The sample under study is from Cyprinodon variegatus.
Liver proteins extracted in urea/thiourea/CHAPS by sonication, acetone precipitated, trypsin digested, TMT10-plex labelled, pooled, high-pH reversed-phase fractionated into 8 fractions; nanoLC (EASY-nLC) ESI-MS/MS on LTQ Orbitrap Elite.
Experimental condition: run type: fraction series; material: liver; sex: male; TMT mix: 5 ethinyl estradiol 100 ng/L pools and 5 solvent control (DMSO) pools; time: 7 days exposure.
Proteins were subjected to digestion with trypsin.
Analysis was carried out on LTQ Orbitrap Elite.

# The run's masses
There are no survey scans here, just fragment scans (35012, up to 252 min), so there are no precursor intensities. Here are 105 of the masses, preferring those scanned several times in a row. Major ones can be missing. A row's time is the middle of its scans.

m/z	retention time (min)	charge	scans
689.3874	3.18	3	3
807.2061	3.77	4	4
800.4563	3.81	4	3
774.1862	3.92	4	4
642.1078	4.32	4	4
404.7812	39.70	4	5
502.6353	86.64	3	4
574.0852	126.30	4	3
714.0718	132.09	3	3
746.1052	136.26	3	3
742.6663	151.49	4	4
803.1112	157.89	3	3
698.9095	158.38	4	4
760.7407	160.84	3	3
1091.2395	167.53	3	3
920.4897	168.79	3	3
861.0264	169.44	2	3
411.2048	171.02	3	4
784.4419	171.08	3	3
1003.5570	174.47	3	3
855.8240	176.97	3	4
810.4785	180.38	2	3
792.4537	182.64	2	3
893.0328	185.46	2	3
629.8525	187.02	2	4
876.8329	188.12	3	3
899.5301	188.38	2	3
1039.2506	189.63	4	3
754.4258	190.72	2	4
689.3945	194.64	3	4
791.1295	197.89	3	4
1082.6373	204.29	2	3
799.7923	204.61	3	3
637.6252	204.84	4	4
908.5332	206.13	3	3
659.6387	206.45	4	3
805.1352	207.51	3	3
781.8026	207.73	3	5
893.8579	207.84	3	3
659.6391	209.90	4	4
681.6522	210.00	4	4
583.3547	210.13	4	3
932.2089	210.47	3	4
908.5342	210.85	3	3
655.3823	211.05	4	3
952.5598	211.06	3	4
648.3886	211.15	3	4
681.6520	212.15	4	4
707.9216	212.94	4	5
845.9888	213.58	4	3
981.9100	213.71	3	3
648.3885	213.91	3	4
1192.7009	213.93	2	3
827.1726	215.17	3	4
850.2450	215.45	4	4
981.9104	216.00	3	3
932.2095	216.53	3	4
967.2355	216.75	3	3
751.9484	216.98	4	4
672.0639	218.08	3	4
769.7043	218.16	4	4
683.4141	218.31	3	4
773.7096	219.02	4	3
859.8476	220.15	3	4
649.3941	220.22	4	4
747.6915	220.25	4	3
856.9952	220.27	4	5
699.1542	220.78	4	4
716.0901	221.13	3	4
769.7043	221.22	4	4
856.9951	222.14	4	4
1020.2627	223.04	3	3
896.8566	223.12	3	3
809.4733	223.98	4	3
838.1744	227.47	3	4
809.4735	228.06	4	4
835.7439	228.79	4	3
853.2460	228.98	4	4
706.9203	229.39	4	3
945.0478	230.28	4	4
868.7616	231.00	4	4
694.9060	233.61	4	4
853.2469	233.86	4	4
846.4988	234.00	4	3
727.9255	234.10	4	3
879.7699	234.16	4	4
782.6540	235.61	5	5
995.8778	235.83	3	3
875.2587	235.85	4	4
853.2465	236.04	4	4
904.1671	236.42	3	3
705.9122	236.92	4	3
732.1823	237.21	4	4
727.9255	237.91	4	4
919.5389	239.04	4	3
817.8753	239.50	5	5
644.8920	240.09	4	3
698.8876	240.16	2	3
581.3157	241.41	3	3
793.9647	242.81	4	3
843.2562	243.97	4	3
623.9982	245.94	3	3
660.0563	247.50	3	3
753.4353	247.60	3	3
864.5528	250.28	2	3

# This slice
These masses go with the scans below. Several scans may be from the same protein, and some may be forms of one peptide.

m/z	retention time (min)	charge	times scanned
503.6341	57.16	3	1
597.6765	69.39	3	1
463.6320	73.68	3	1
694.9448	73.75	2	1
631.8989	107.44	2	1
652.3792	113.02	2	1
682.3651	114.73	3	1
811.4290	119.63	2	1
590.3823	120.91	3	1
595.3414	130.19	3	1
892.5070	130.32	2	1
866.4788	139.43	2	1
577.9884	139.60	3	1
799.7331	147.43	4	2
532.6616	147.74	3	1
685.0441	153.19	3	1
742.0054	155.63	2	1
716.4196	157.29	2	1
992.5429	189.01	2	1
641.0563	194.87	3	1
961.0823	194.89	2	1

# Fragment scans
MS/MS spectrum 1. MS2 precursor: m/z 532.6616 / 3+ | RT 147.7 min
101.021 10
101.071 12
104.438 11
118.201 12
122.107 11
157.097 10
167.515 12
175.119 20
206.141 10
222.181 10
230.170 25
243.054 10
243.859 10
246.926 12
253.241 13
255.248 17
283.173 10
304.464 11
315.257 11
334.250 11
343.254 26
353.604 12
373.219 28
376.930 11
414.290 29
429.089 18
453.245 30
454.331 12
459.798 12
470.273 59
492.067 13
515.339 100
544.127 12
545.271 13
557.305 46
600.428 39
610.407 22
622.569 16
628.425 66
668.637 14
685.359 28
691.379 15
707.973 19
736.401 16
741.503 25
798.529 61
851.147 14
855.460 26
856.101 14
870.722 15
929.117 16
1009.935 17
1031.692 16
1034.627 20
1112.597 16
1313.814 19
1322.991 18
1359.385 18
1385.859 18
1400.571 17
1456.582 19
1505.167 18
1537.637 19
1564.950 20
Peptide candidates:
1. (tmt)-LATLLGLQSPPTR 99%
Fragment assignments: 101.07 -> imm(Q), 175.12 -> y1, 230.17 -> intact tag, 315.26 -> a1, 343.25 -> b1, 373.22 -> y3, 414.29 -> b2, 453.25 -> y4-NH3, 470.27 -> y4, 515.34 -> b3, 557.31 -> y5, 600.43 -> a4, 610.41 -> b4-H2O, 628.43 -> b4, 685.36 -> y6, 741.50 -> b5, 798.53 -> b6, 855.46 -> y8

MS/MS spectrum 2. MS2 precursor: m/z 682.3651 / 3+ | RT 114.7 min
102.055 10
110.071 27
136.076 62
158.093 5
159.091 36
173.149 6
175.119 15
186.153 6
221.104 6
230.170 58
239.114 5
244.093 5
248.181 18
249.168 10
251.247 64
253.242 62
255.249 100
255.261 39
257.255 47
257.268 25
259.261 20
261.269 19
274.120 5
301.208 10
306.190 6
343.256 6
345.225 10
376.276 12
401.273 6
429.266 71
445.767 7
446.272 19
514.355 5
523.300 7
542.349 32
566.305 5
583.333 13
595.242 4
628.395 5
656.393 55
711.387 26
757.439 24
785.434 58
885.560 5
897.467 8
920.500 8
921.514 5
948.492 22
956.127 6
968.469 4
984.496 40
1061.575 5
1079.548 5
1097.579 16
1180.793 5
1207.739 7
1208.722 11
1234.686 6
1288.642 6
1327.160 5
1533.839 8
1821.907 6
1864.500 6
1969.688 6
Peptide candidates:
1. (tmt)-AQINEYLSWQHTGIR 99%
Fragment assignments: 102.06 -> imm(E), 110.07 -> imm(H), 136.08 -> imm(Y), 158.09 -> y1-NH3, 159.09 -> imm(W), 175.12 -> y1, 221.10 -> int HT-H2O, 230.17 -> intact tag, 239.11 -> int HT, 244.09 -> int NE, 274.12 -> int SW, 301.21 -> b1, 345.23 -> y3, 401.27 -> a2, 429.27 -> b2, 446.27 -> y4, 514.36 -> a3, 542.35 -> b3, 566.31 -> y5-NH3, 583.33 -> y5, 628.40 -> a4, 656.39 -> b4, 711.39 -> y6, 757.44 -> a5, 785.43 -> b5, 897.47 -> y7, 920.50 -> a6, 948.49 -> b6, 984.50 -> y8, 1061.58 -> b7, 1097.58 -> y9

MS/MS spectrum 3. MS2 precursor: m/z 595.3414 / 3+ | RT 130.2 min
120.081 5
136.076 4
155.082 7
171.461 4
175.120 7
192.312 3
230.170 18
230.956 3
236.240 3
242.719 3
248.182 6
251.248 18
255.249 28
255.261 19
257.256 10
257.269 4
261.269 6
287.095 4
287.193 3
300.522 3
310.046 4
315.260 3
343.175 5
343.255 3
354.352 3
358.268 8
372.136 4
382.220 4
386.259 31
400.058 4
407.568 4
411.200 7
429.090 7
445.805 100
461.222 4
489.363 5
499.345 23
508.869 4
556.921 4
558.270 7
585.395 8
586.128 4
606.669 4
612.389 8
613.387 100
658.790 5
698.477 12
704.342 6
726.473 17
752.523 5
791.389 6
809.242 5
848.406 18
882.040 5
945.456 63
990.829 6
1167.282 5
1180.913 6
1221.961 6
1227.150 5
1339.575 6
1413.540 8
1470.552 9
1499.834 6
Peptide candidates:
1. (tmt)-GVINILPGSGGMVGQR 99%
Fragment assignments: 155.08 -> int PG, 175.12 -> y1, 230.17 -> intact tag, 287.19 -> b1, 343.18 -> y3-NH3, 358.27 -> a2, 386.26 -> b2, 499.35 -> b3, 585.40 -> a4, 613.39 -> b4, 698.48 -> a5, 704.34 -> y7, 726.47 -> b5, 791.39 -> y8, 848.41 -> y9, 945.46 -> y10

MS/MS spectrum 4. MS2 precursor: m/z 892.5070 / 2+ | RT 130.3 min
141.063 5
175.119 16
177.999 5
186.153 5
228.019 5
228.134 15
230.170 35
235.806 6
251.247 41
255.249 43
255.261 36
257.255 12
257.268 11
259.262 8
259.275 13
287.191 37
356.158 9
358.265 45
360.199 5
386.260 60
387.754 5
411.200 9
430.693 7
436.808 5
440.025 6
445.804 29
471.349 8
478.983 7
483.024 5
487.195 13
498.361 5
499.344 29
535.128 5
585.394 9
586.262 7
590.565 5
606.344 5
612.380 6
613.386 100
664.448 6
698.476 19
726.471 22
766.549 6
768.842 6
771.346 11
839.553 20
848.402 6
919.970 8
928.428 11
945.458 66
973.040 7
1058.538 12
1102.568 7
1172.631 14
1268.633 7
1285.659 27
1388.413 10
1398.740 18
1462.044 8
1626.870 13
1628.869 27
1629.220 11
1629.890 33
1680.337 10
Same neutral mass as scan 3, at another charge and at about the same time. The peaks in common include that scan's b1, b2, b3, b4, b5, y1, y9 and y10.
Peptide candidates:
1. (tmt)-GVINILPGSGGMVGQR 99%
Fragment assignments: 175.12 -> y1, 228.13 -> int IN, 230.17 -> intact tag, 287.19 -> b1, 356.16 -> int PGSGG, 358.27 -> a2, 360.20 -> y3, 386.26 -> b2, 471.35 -> a3, 487.20 -> int PGSGGM, 499.34 -> b3, 585.39 -> a4, 613.39 -> b4, 698.48 -> a5, 726.47 -> b5, 839.55 -> b6, 848.40 -> y9, 928.43 -> y10-NH3, 945.46 -> y10, 1058.54 -> y11, 1268.63 -> y13-NH3, 1285.66 -> y13, 1398.74 -> y14

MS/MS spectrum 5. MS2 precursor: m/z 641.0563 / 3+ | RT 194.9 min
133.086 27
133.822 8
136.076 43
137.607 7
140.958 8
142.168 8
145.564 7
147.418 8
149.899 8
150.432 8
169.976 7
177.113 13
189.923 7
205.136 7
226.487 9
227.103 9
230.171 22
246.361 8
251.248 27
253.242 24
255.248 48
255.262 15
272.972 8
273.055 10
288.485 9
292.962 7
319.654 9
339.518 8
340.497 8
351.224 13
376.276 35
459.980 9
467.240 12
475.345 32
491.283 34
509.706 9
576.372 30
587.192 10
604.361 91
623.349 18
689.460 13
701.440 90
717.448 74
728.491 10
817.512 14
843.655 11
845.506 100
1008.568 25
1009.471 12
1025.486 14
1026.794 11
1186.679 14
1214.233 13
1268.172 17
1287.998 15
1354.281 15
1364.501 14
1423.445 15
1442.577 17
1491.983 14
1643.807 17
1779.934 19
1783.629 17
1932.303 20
Peptide candidates:
1. (tmt)-FNLLQYIVPEVK(tmt) 99%
Fragment assignments: 136.08 -> imm(Y), 227.10 -> int PE, 230.17 -> intact tag, 351.22 -> y4 2+, 376.28 -> y1, 475.35 -> y2, 491.28 -> b2, 576.37 -> a3, 604.36 -> b3, 701.44 -> y4, 717.45 -> b4, 817.51 -> a5, 845.51 -> b5, 1008.57 -> b6

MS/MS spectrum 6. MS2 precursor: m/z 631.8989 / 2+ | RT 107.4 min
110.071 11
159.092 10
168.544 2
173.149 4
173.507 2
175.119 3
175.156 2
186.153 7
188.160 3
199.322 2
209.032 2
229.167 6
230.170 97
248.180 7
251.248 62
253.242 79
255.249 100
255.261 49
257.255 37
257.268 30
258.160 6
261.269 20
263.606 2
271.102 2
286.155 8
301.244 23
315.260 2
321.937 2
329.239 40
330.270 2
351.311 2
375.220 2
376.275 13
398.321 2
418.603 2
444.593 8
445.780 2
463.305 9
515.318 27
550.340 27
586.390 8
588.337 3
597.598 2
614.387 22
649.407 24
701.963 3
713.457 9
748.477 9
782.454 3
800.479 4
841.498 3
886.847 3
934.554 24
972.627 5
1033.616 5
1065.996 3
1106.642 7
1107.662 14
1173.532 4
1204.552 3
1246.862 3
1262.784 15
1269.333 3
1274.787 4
Peptide candidates:
1. (tmt)-VWVVSSK(tmt) 99%
Fragment assignments: 159.09 -> imm(W), 230.17 -> intact tag, 301.24 -> a1, 329.24 -> b1, 376.28 -> y1, 463.31 -> y2, 515.32 -> b2, 550.34 -> y3, 586.39 -> a3, 614.39 -> b3, 649.41 -> y4, 713.46 -> b4, 748.48 -> y5, 800.48 -> b5, 934.55 -> y6, 1262.78 -> parent

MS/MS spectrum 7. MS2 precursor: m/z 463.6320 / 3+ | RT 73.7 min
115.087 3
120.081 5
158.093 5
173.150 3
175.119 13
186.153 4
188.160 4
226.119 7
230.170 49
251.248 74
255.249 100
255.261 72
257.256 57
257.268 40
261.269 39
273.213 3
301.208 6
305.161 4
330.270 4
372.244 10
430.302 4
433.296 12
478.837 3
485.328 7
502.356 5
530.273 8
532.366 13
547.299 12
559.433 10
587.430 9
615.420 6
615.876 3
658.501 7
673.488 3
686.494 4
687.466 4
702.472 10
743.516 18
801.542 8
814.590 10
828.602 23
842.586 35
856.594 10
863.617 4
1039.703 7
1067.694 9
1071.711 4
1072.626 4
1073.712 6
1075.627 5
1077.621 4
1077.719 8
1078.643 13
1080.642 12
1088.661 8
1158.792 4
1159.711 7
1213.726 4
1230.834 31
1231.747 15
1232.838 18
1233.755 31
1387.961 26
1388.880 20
Peptide candidates:
1. (tmt)-AALK(tmt)PQFR 90%
Fragment assignments: 120.08 -> imm(F), 158.09 -> y1-NH3, 175.12 -> y1, 230.17 -> intact tag, 273.21 -> a1, 301.21 -> b1, 305.16 -> y2-NH3, 372.24 -> b2, 485.33 -> b3, 530.27 -> y4-NH3, 547.30 -> y4, 814.59 -> a4, 842.59 -> b4, 1039.70 -> a6, 1067.69 -> b6, 1388.88 -> parent

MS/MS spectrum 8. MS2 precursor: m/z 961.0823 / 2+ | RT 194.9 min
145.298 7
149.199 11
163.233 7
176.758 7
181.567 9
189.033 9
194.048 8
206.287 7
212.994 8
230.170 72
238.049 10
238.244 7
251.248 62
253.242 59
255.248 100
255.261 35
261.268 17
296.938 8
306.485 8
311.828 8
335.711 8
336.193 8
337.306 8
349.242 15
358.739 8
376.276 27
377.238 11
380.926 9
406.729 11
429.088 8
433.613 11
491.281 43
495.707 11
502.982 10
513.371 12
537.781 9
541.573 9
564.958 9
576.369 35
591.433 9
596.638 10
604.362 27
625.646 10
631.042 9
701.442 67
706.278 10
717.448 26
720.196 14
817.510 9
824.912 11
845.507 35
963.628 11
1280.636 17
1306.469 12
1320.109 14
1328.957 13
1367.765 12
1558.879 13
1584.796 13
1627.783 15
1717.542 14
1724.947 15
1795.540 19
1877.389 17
Same neutral mass as scan 5, in a different charge state and at about the same time. Recurring here: scan 5's b2, b3, b4, b5, y1 and y4.
Peptide candidates:
1. (tmt)-FNLLQYIVPEVK(tmt) 99%
Fragment assignments: 230.17 -> intact tag, 349.24 -> a1, 376.28 -> y1, 377.24 -> b1, 491.28 -> b2, 576.37 -> a3, 604.36 -> b3, 701.44 -> y4, 717.45 -> b4, 817.51 -> a5, 845.51 -> b5

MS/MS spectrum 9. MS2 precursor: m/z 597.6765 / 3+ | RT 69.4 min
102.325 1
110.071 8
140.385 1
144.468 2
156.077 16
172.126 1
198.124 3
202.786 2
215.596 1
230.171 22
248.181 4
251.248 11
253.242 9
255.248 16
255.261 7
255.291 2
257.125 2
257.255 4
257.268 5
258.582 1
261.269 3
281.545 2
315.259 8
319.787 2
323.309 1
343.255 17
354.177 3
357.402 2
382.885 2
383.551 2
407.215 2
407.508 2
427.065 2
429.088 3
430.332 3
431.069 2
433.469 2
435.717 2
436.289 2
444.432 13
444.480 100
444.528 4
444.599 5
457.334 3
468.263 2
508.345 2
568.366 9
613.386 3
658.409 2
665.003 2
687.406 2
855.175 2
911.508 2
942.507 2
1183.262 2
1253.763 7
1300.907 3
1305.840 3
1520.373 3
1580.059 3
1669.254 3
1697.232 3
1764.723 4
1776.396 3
Peptide candidates:
1. (tmt)-LPQPSSGK(tmt)PSPTH 70%
Fragment assignments: 110.07 -> imm(H), 156.08 -> y1, 230.17 -> intact tag, 257.13 -> y2, 315.26 -> a1, 343.26 -> b1, 354.18 -> y3, 468.26 -> y7-NH3 2+, 568.37 -> b3, 1253.76 -> b8

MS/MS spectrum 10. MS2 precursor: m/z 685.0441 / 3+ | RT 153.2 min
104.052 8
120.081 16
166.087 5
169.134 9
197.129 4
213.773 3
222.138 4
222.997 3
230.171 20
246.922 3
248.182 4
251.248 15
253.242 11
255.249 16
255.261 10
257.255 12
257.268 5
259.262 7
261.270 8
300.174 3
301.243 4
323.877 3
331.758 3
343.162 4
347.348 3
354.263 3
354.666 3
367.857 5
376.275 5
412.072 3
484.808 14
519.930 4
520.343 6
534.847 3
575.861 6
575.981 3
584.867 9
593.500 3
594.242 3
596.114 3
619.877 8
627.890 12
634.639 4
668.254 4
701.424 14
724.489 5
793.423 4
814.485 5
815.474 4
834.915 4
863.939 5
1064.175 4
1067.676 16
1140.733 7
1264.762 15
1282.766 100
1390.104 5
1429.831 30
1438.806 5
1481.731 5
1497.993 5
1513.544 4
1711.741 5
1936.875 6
Peptide candidates:
1. (tmt)-HK(tmt)PFVTNFMPVMF 99%
Fragment assignments: 104.05 -> imm(M), 120.08 -> imm(F), 166.09 -> y1, 169.13 -> int PV-CO, 197.13 -> int PV, 230.17 -> intact tag, 484.81 -> b4 2+, 575.86 -> b6-H2O 2+, 584.87 -> b6 2+, 724.49 -> b2, 1067.68 -> b5, 1264.76 -> b7-H2O, 1282.77 -> b7, 1429.83 -> b8

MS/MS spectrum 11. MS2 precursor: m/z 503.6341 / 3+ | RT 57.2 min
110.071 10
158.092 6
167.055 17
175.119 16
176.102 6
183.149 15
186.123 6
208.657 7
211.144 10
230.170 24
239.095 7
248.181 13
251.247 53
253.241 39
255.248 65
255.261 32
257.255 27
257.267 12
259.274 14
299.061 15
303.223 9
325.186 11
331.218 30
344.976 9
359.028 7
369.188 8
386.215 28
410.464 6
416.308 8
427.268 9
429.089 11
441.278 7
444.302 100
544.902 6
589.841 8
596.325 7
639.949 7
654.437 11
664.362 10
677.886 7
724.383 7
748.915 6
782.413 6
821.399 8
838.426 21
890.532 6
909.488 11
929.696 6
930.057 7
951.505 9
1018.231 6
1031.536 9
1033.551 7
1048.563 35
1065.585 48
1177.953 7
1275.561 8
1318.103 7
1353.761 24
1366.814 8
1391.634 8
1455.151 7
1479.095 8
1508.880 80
Peptide candidates:
1. (tmt)-TIPINQARPNR 90%
Fragment assignments: 158.09 -> y1-NH3, 175.12 -> y1, 230.17 -> intact tag, 303.22 -> a1, 325.19 -> int PIN, 331.22 -> b1, 369.19 -> y3-NH3, 386.22 -> y3, 416.31 -> a2, 444.30 -> b2, 589.84 -> y10 2+, 596.33 -> y5-NH3, 654.44 -> b4, 724.38 -> y6-NH3, 838.43 -> y7-NH3, 951.51 -> y8-NH3, 1048.56 -> y9-NH3, 1065.59 -> y9, 1508.88 -> parent

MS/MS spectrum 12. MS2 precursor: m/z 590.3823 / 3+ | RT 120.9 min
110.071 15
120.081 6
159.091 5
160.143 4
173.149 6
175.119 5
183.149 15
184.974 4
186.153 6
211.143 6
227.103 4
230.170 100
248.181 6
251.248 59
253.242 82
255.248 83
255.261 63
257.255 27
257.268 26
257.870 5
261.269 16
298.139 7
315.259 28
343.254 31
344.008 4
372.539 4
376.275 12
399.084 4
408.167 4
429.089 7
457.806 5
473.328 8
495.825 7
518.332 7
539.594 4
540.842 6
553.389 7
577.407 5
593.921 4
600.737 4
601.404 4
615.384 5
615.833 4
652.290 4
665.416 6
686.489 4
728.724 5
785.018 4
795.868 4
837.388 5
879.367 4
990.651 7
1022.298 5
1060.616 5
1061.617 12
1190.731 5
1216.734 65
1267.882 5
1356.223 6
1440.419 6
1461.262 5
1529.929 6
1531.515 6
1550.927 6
Peptide candidates:
1. (tmt)-IPLPEAWK(tmt)K(tmt) 60%
Fragment assignments: 159.09 -> imm(W), 230.17 -> intact tag, 315.26 -> a1, 343.25 -> b1, 376.28 -> y1, 495.83 -> y4 2+, 553.39 -> b3, 665.42 -> y7 2+, 990.65 -> y4, 1216.73 -> y6

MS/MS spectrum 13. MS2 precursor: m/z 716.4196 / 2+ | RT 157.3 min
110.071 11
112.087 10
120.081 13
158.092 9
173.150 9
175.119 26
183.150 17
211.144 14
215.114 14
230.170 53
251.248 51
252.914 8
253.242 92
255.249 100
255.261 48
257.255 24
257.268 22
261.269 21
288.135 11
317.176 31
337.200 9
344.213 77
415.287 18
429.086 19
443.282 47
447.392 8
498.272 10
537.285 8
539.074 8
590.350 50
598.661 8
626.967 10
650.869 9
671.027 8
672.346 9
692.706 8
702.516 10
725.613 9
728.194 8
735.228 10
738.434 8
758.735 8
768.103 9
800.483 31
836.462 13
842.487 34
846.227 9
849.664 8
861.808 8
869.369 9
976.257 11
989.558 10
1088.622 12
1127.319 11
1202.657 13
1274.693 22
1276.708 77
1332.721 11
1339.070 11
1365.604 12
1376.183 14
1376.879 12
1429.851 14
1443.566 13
Peptide candidates:
1. (tmt)-NVFPIWTLGR 99%
Fragment assignments: 112.09 -> imm(R-NH3), 120.08 -> imm(F), 158.09 -> y1-NH3, 175.12 -> y1, 215.11 -> y2-NH3, 230.17 -> intact tag, 344.21 -> b1, 415.29 -> a2, 443.28 -> b2, 498.27 -> int PIWT, 590.35 -> b3, 800.48 -> b5, 842.49 -> y7, 989.56 -> y8, 1088.62 -> y9

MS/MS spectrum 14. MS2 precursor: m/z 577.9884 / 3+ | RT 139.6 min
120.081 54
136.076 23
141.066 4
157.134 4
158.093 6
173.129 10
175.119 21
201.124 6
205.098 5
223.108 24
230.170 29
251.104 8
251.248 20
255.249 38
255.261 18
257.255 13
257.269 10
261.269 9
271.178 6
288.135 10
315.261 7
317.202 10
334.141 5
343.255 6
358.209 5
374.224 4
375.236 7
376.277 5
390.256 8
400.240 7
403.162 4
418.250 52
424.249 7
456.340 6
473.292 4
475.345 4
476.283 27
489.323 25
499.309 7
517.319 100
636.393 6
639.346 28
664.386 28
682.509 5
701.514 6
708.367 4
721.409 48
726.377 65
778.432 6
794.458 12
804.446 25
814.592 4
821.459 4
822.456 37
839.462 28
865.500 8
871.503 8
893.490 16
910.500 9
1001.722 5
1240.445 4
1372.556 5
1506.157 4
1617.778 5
Peptide candidates:
1. (tmt)-STVFGTALSYTSLR 99%
Fragment assignments: 120.08 -> imm(F), 136.08 -> imm(Y), 158.09 -> y1-NH3, 173.13 -> int TV-CO, 175.12 -> y1, 201.12 -> int TV, 205.10 -> int FG, 223.11 -> int SY-CO, 230.17 -> intact tag, 251.10 -> int SY, 271.18 -> y2-NH3, 317.20 -> b1, 358.21 -> y3-NH3, 375.24 -> y3, 390.26 -> a2, 400.24 -> b2-H2O, 418.25 -> b2, 476.28 -> y4, 489.32 -> a3, 499.31 -> b3-H2O, 517.32 -> b3, 636.39 -> a4, 639.35 -> y5, 664.39 -> b4, 721.41 -> b5, 726.38 -> y6, 794.46 -> a6, 804.45 -> b6-H2O, 821.46 -> y7-H2O, 822.46 -> b6, 839.46 -> y7, 865.50 -> a7, 893.49 -> b7, 910.50 -> y8

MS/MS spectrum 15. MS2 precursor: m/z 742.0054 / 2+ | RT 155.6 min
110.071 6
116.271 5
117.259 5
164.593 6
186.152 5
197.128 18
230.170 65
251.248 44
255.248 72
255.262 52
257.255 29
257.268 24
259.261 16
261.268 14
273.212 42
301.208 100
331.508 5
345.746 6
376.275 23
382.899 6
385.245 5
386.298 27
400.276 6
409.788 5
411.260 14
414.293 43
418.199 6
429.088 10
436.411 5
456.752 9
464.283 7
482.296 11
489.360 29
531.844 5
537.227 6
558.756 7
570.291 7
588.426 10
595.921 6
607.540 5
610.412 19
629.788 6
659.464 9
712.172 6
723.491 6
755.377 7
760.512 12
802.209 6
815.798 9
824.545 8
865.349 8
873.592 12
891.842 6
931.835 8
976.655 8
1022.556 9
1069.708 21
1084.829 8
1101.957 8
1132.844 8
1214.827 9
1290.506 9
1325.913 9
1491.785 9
Peptide candidates:
1. (tmt)-AIPVLTAVLK(tmt) 99%
Fragment assignments: 230.17 -> intact tag, 273.21 -> a1, 301.21 -> b1, 376.28 -> y1, 385.25 -> int VLTA, 386.30 -> a2, 411.26 -> int PVLT, 414.29 -> b2, 482.30 -> int PVLTA, 489.36 -> y2, 588.43 -> y3, 610.41 -> b4, 659.46 -> y4, 723.49 -> b5, 760.51 -> y5, 824.55 -> b6, 873.59 -> y6, 1069.71 -> y8

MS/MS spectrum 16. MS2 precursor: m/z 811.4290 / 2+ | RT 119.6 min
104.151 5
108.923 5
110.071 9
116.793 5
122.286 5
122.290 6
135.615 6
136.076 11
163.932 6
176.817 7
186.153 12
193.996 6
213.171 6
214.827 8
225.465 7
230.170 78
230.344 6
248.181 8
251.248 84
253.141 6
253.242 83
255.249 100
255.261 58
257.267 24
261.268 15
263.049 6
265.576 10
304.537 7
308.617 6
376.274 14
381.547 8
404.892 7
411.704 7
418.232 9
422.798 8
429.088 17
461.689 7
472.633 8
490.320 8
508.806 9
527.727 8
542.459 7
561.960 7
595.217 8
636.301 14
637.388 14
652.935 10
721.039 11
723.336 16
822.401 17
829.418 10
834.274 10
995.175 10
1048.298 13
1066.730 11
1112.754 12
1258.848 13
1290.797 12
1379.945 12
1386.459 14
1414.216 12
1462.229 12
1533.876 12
Peptide candidates:
1. (tmt)-MGMSSVYFNK(tmt) 90%
Fragment assignments: 136.08 -> imm(Y), 230.17 -> intact tag, 376.27 -> y1, 418.23 -> b2, 490.32 -> y2, 636.30 -> b4, 637.39 -> y3, 723.34 -> b5, 822.40 -> b6

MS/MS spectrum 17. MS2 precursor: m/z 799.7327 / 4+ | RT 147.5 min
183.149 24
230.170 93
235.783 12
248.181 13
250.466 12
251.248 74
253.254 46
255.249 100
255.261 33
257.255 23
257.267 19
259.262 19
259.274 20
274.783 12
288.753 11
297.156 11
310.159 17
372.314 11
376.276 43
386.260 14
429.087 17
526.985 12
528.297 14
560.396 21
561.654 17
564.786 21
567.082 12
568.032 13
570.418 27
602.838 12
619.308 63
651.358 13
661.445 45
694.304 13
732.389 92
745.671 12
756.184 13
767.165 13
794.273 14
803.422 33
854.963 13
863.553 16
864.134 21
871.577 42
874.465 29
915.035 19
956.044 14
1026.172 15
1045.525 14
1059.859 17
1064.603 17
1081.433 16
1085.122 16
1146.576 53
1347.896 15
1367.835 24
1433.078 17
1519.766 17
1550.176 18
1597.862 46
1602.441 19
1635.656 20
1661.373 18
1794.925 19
Peptide candidates:
1. (tmt)-SAAC(cam)LAAGNTLVLK(tmt)PAQVTPLTALK(tmt) 90%
Fragment assignments: 230.17 -> intact tag, 297.16 -> int PAQ, 376.28 -> y1, 560.40 -> y3, 570.42 -> int VLK(tmt), 619.31 -> b4, 661.45 -> y4, 732.39 -> b5, 803.42 -> b6, 871.58 -> y6, 874.47 -> b7, 915.04 -> b14 2+, 1045.53 -> b9, 1146.58 -> b10, 1367.84 -> y11

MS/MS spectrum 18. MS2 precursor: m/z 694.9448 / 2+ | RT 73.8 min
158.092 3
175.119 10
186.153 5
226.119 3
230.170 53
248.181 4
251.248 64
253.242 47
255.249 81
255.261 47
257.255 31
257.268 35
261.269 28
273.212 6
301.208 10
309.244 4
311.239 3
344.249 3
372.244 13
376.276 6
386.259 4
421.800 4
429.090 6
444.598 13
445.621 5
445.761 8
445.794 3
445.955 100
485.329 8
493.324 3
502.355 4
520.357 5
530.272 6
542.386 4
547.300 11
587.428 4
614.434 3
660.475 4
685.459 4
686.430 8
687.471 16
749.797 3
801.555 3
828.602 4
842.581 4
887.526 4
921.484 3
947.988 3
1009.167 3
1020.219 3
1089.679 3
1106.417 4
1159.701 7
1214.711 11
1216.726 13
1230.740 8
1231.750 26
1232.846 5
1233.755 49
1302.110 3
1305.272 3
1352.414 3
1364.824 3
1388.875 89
Same neutral mass as scan 7, at another charge and at about the same time. The peaks in common include scan 7's b1, b2, b3, b4, y1 and y4.
Peptide candidates:
1. (tmt)-AALK(tmt)PQFR 90%
Fragment assignments: 158.09 -> y1-NH3, 175.12 -> y1, 230.17 -> intact tag, 273.21 -> a1, 301.21 -> b1, 344.25 -> a2, 372.24 -> b2, 421.80 -> b4 2+, 485.33 -> b3, 530.27 -> y4-NH3, 547.30 -> y4, 686.43 -> parent-NH3 2+, 842.58 -> b4, 887.53 -> y5-NH3, 1388.88 -> parent

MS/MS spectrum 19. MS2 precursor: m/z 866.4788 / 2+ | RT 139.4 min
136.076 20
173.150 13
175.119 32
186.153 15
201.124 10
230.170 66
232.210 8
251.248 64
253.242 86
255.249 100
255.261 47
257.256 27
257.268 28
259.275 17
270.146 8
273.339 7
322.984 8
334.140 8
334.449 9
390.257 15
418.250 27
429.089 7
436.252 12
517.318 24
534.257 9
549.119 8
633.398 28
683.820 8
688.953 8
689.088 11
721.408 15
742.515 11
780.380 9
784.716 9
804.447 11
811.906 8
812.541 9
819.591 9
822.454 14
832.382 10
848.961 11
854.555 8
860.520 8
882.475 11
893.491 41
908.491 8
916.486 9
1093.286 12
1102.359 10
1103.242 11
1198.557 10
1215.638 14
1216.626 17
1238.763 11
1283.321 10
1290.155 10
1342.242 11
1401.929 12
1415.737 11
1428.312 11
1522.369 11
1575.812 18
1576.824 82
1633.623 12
Same neutral mass as scan 14, in a different charge state and at about the same time. The peaks in common include that scan's b2, b3, b5, b6, b7 and y1.
Peptide candidates:
1. (tmt)-STVFGTALSYTSLR 99%
Fragment assignments: 136.08 -> imm(Y), 175.12 -> y1, 230.17 -> intact tag, 390.26 -> a2, 418.25 -> b2, 517.32 -> b3, 721.41 -> b5, 804.45 -> b6-H2O, 822.45 -> b6, 893.49 -> b7, 1215.64 -> y11

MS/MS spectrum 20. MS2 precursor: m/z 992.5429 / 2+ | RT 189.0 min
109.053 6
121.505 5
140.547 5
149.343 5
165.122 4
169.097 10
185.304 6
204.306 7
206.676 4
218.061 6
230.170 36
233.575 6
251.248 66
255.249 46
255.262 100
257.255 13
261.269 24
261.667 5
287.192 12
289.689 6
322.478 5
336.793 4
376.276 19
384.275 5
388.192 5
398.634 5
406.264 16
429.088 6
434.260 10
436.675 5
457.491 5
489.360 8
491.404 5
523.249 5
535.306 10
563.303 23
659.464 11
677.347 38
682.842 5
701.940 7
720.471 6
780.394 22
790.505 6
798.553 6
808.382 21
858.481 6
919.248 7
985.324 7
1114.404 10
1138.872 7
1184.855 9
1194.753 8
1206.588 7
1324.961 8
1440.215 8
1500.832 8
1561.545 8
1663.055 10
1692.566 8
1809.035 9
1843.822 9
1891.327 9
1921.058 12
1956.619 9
Peptide candidates:
1. (tmt)-GFENMPAAFMGLLK(tmt) 99%
Fragment assignments: 230.17 -> intact tag, 287.19 -> b1, 376.28 -> y1, 406.26 -> a2, 434.26 -> b2, 489.36 -> y2, 535.31 -> a3, 563.30 -> b3, 659.46 -> y4, 677.35 -> b4, 780.39 -> a5, 790.51 -> y5, 808.38 -> b5

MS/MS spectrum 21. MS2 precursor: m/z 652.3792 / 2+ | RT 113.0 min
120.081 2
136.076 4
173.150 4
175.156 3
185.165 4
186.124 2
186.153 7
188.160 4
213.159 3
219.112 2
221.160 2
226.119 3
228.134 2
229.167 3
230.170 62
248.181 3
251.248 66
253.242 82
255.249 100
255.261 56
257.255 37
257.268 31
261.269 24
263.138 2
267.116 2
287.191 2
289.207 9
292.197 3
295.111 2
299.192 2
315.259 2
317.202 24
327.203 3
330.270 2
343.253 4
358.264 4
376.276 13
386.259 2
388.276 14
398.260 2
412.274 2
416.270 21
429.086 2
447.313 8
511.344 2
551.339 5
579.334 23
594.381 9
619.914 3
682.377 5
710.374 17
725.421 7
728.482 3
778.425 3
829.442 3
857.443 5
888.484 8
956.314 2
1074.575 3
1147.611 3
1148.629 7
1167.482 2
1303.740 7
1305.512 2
Peptide candidates:
1. (tmt)-SVYMFAK(tmt) 99%
Fragment assignments: 120.08 -> imm(F), 136.08 -> imm(Y), 230.17 -> intact tag, 289.21 -> a1, 317.20 -> b1, 358.26 -> y1-H2O, 376.28 -> y1, 388.28 -> a2, 398.26 -> b2-H2O, 416.27 -> b2, 447.31 -> y2, 551.34 -> a3, 579.33 -> b3, 594.38 -> y3, 682.38 -> a4, 710.37 -> b4, 725.42 -> y4, 829.44 -> a5, 857.44 -> b5, 888.48 -> y5, 1303.74 -> parent

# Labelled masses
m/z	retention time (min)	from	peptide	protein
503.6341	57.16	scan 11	(tmt)-TIPINQARPNR	10-formyltetrahydrofolate dehydrogenase (A0A3Q2EJ96)
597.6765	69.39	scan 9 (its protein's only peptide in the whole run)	(tmt)-LPQPSSGK(tmt)PSPTH (uncertain)	NADH:ubiquinone oxidoreductase subunit V3 (A0A3Q2CRY7), if the peptide is right (rests on one peptide)
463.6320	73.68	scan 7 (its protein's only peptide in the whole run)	(tmt)-AALK(tmt)PQFR	ATP synthase F1 subunit epsilon (A0A3Q2G902) (rests on one peptide)
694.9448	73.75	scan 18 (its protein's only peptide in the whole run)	(tmt)-AALK(tmt)PQFR	ATP synthase F1 subunit epsilon (A0A3Q2G902) (rests on one peptide)
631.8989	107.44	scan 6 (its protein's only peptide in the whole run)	(tmt)-VWVVSSK(tmt)	Uncharacterized protein (A0A3Q2GCQ7) (rests on one peptide)
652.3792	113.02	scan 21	(tmt)-SVYMFAK(tmt)	Glutathione S-transferase theta 1b (A0A3Q2CSC1)
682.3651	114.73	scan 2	(tmt)-AQINEYLSWQHTGIR	Glutathione S-transferase theta 1b (A0A3Q2CSC1)
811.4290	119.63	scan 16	(tmt)-MGMSSVYFNK(tmt)	10-formyltetrahydrofolate dehydrogenase (A0A3Q2EJ96)
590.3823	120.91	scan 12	(tmt)-IPLPEAWK(tmt)K(tmt) (uncertain)	Terpene cyclase/mutase family member (A0A3Q2GRI9), if the peptide is right
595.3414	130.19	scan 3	(tmt)-GVINILPGSGGMVGQR	10-formyltetrahydrofolate dehydrogenase (A0A3Q2EJ96)
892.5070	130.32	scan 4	(tmt)-GVINILPGSGGMVGQR	10-formyltetrahydrofolate dehydrogenase (A0A3Q2EJ96)
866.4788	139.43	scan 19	(tmt)-STVFGTALSYTSLR	Terpene cyclase/mutase family member (A0A3Q2GRI9)
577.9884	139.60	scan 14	(tmt)-STVFGTALSYTSLR	Terpene cyclase/mutase family member (A0A3Q2GRI9)
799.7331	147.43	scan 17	(tmt)-SAAC(cam)LAAGNTLVLK(tmt)PAQVTPLTALK(tmt)	10-formyltetrahydrofolate dehydrogenase (A0A3Q2EJ96)
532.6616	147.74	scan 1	(tmt)-LATLLGLQSPPTR	EIF3A
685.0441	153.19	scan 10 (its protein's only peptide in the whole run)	(tmt)-HK(tmt)PFVTNFMPVMF	Elongation factor Tu (A0A3Q2GD18) (rests on one peptide)
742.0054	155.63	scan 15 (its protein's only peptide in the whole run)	(tmt)-AIPVLTAVLK(tmt)	DOHH (rests on one peptide)
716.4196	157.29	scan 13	(tmt)-NVFPIWTLGR	Terpene cyclase/mutase family member (A0A3Q2GRI9)
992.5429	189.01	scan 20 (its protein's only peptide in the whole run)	(tmt)-GFENMPAAFMGLLK(tmt)	Prostaglandin reductase 1 (A0A3Q2D1W3) (rests on one peptide)
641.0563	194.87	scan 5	(tmt)-FNLLQYIVPEVK(tmt)	EIF3A
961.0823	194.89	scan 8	(tmt)-FNLLQYIVPEVK(tmt)	EIF3A

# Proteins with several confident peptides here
- Scans 1, 5 and 8: 2 peptides of Eukaryotic translation initiation factor 3 subunit A (EIF3A, A0A3Q2CF84). These scans cover residues 355-367 and 377-388 of its 1201 residues.
- Scans 2 and 21: 2 peptides of Glutathione S-transferase theta 1b (A0A3Q2CSC1). These scans cover residues 16-22 and 90-104 of its 185 residues.
- Scans 3, 4, 11, 16 and 17: 4 peptides of 10-formyltetrahydrofolate dehydrogenase (A0A3Q2EJ96). These scans cover residues 566-576, 606-630, 643-658 and 716-725 of its 924 residues.
- Scans 13, 14 and 19: 2 peptides of Terpene cyclase/mutase family member (A0A3Q2GRI9). These scans cover residues 150-163 and 708-717 of its 733 residues. Scan 12 may belong here too.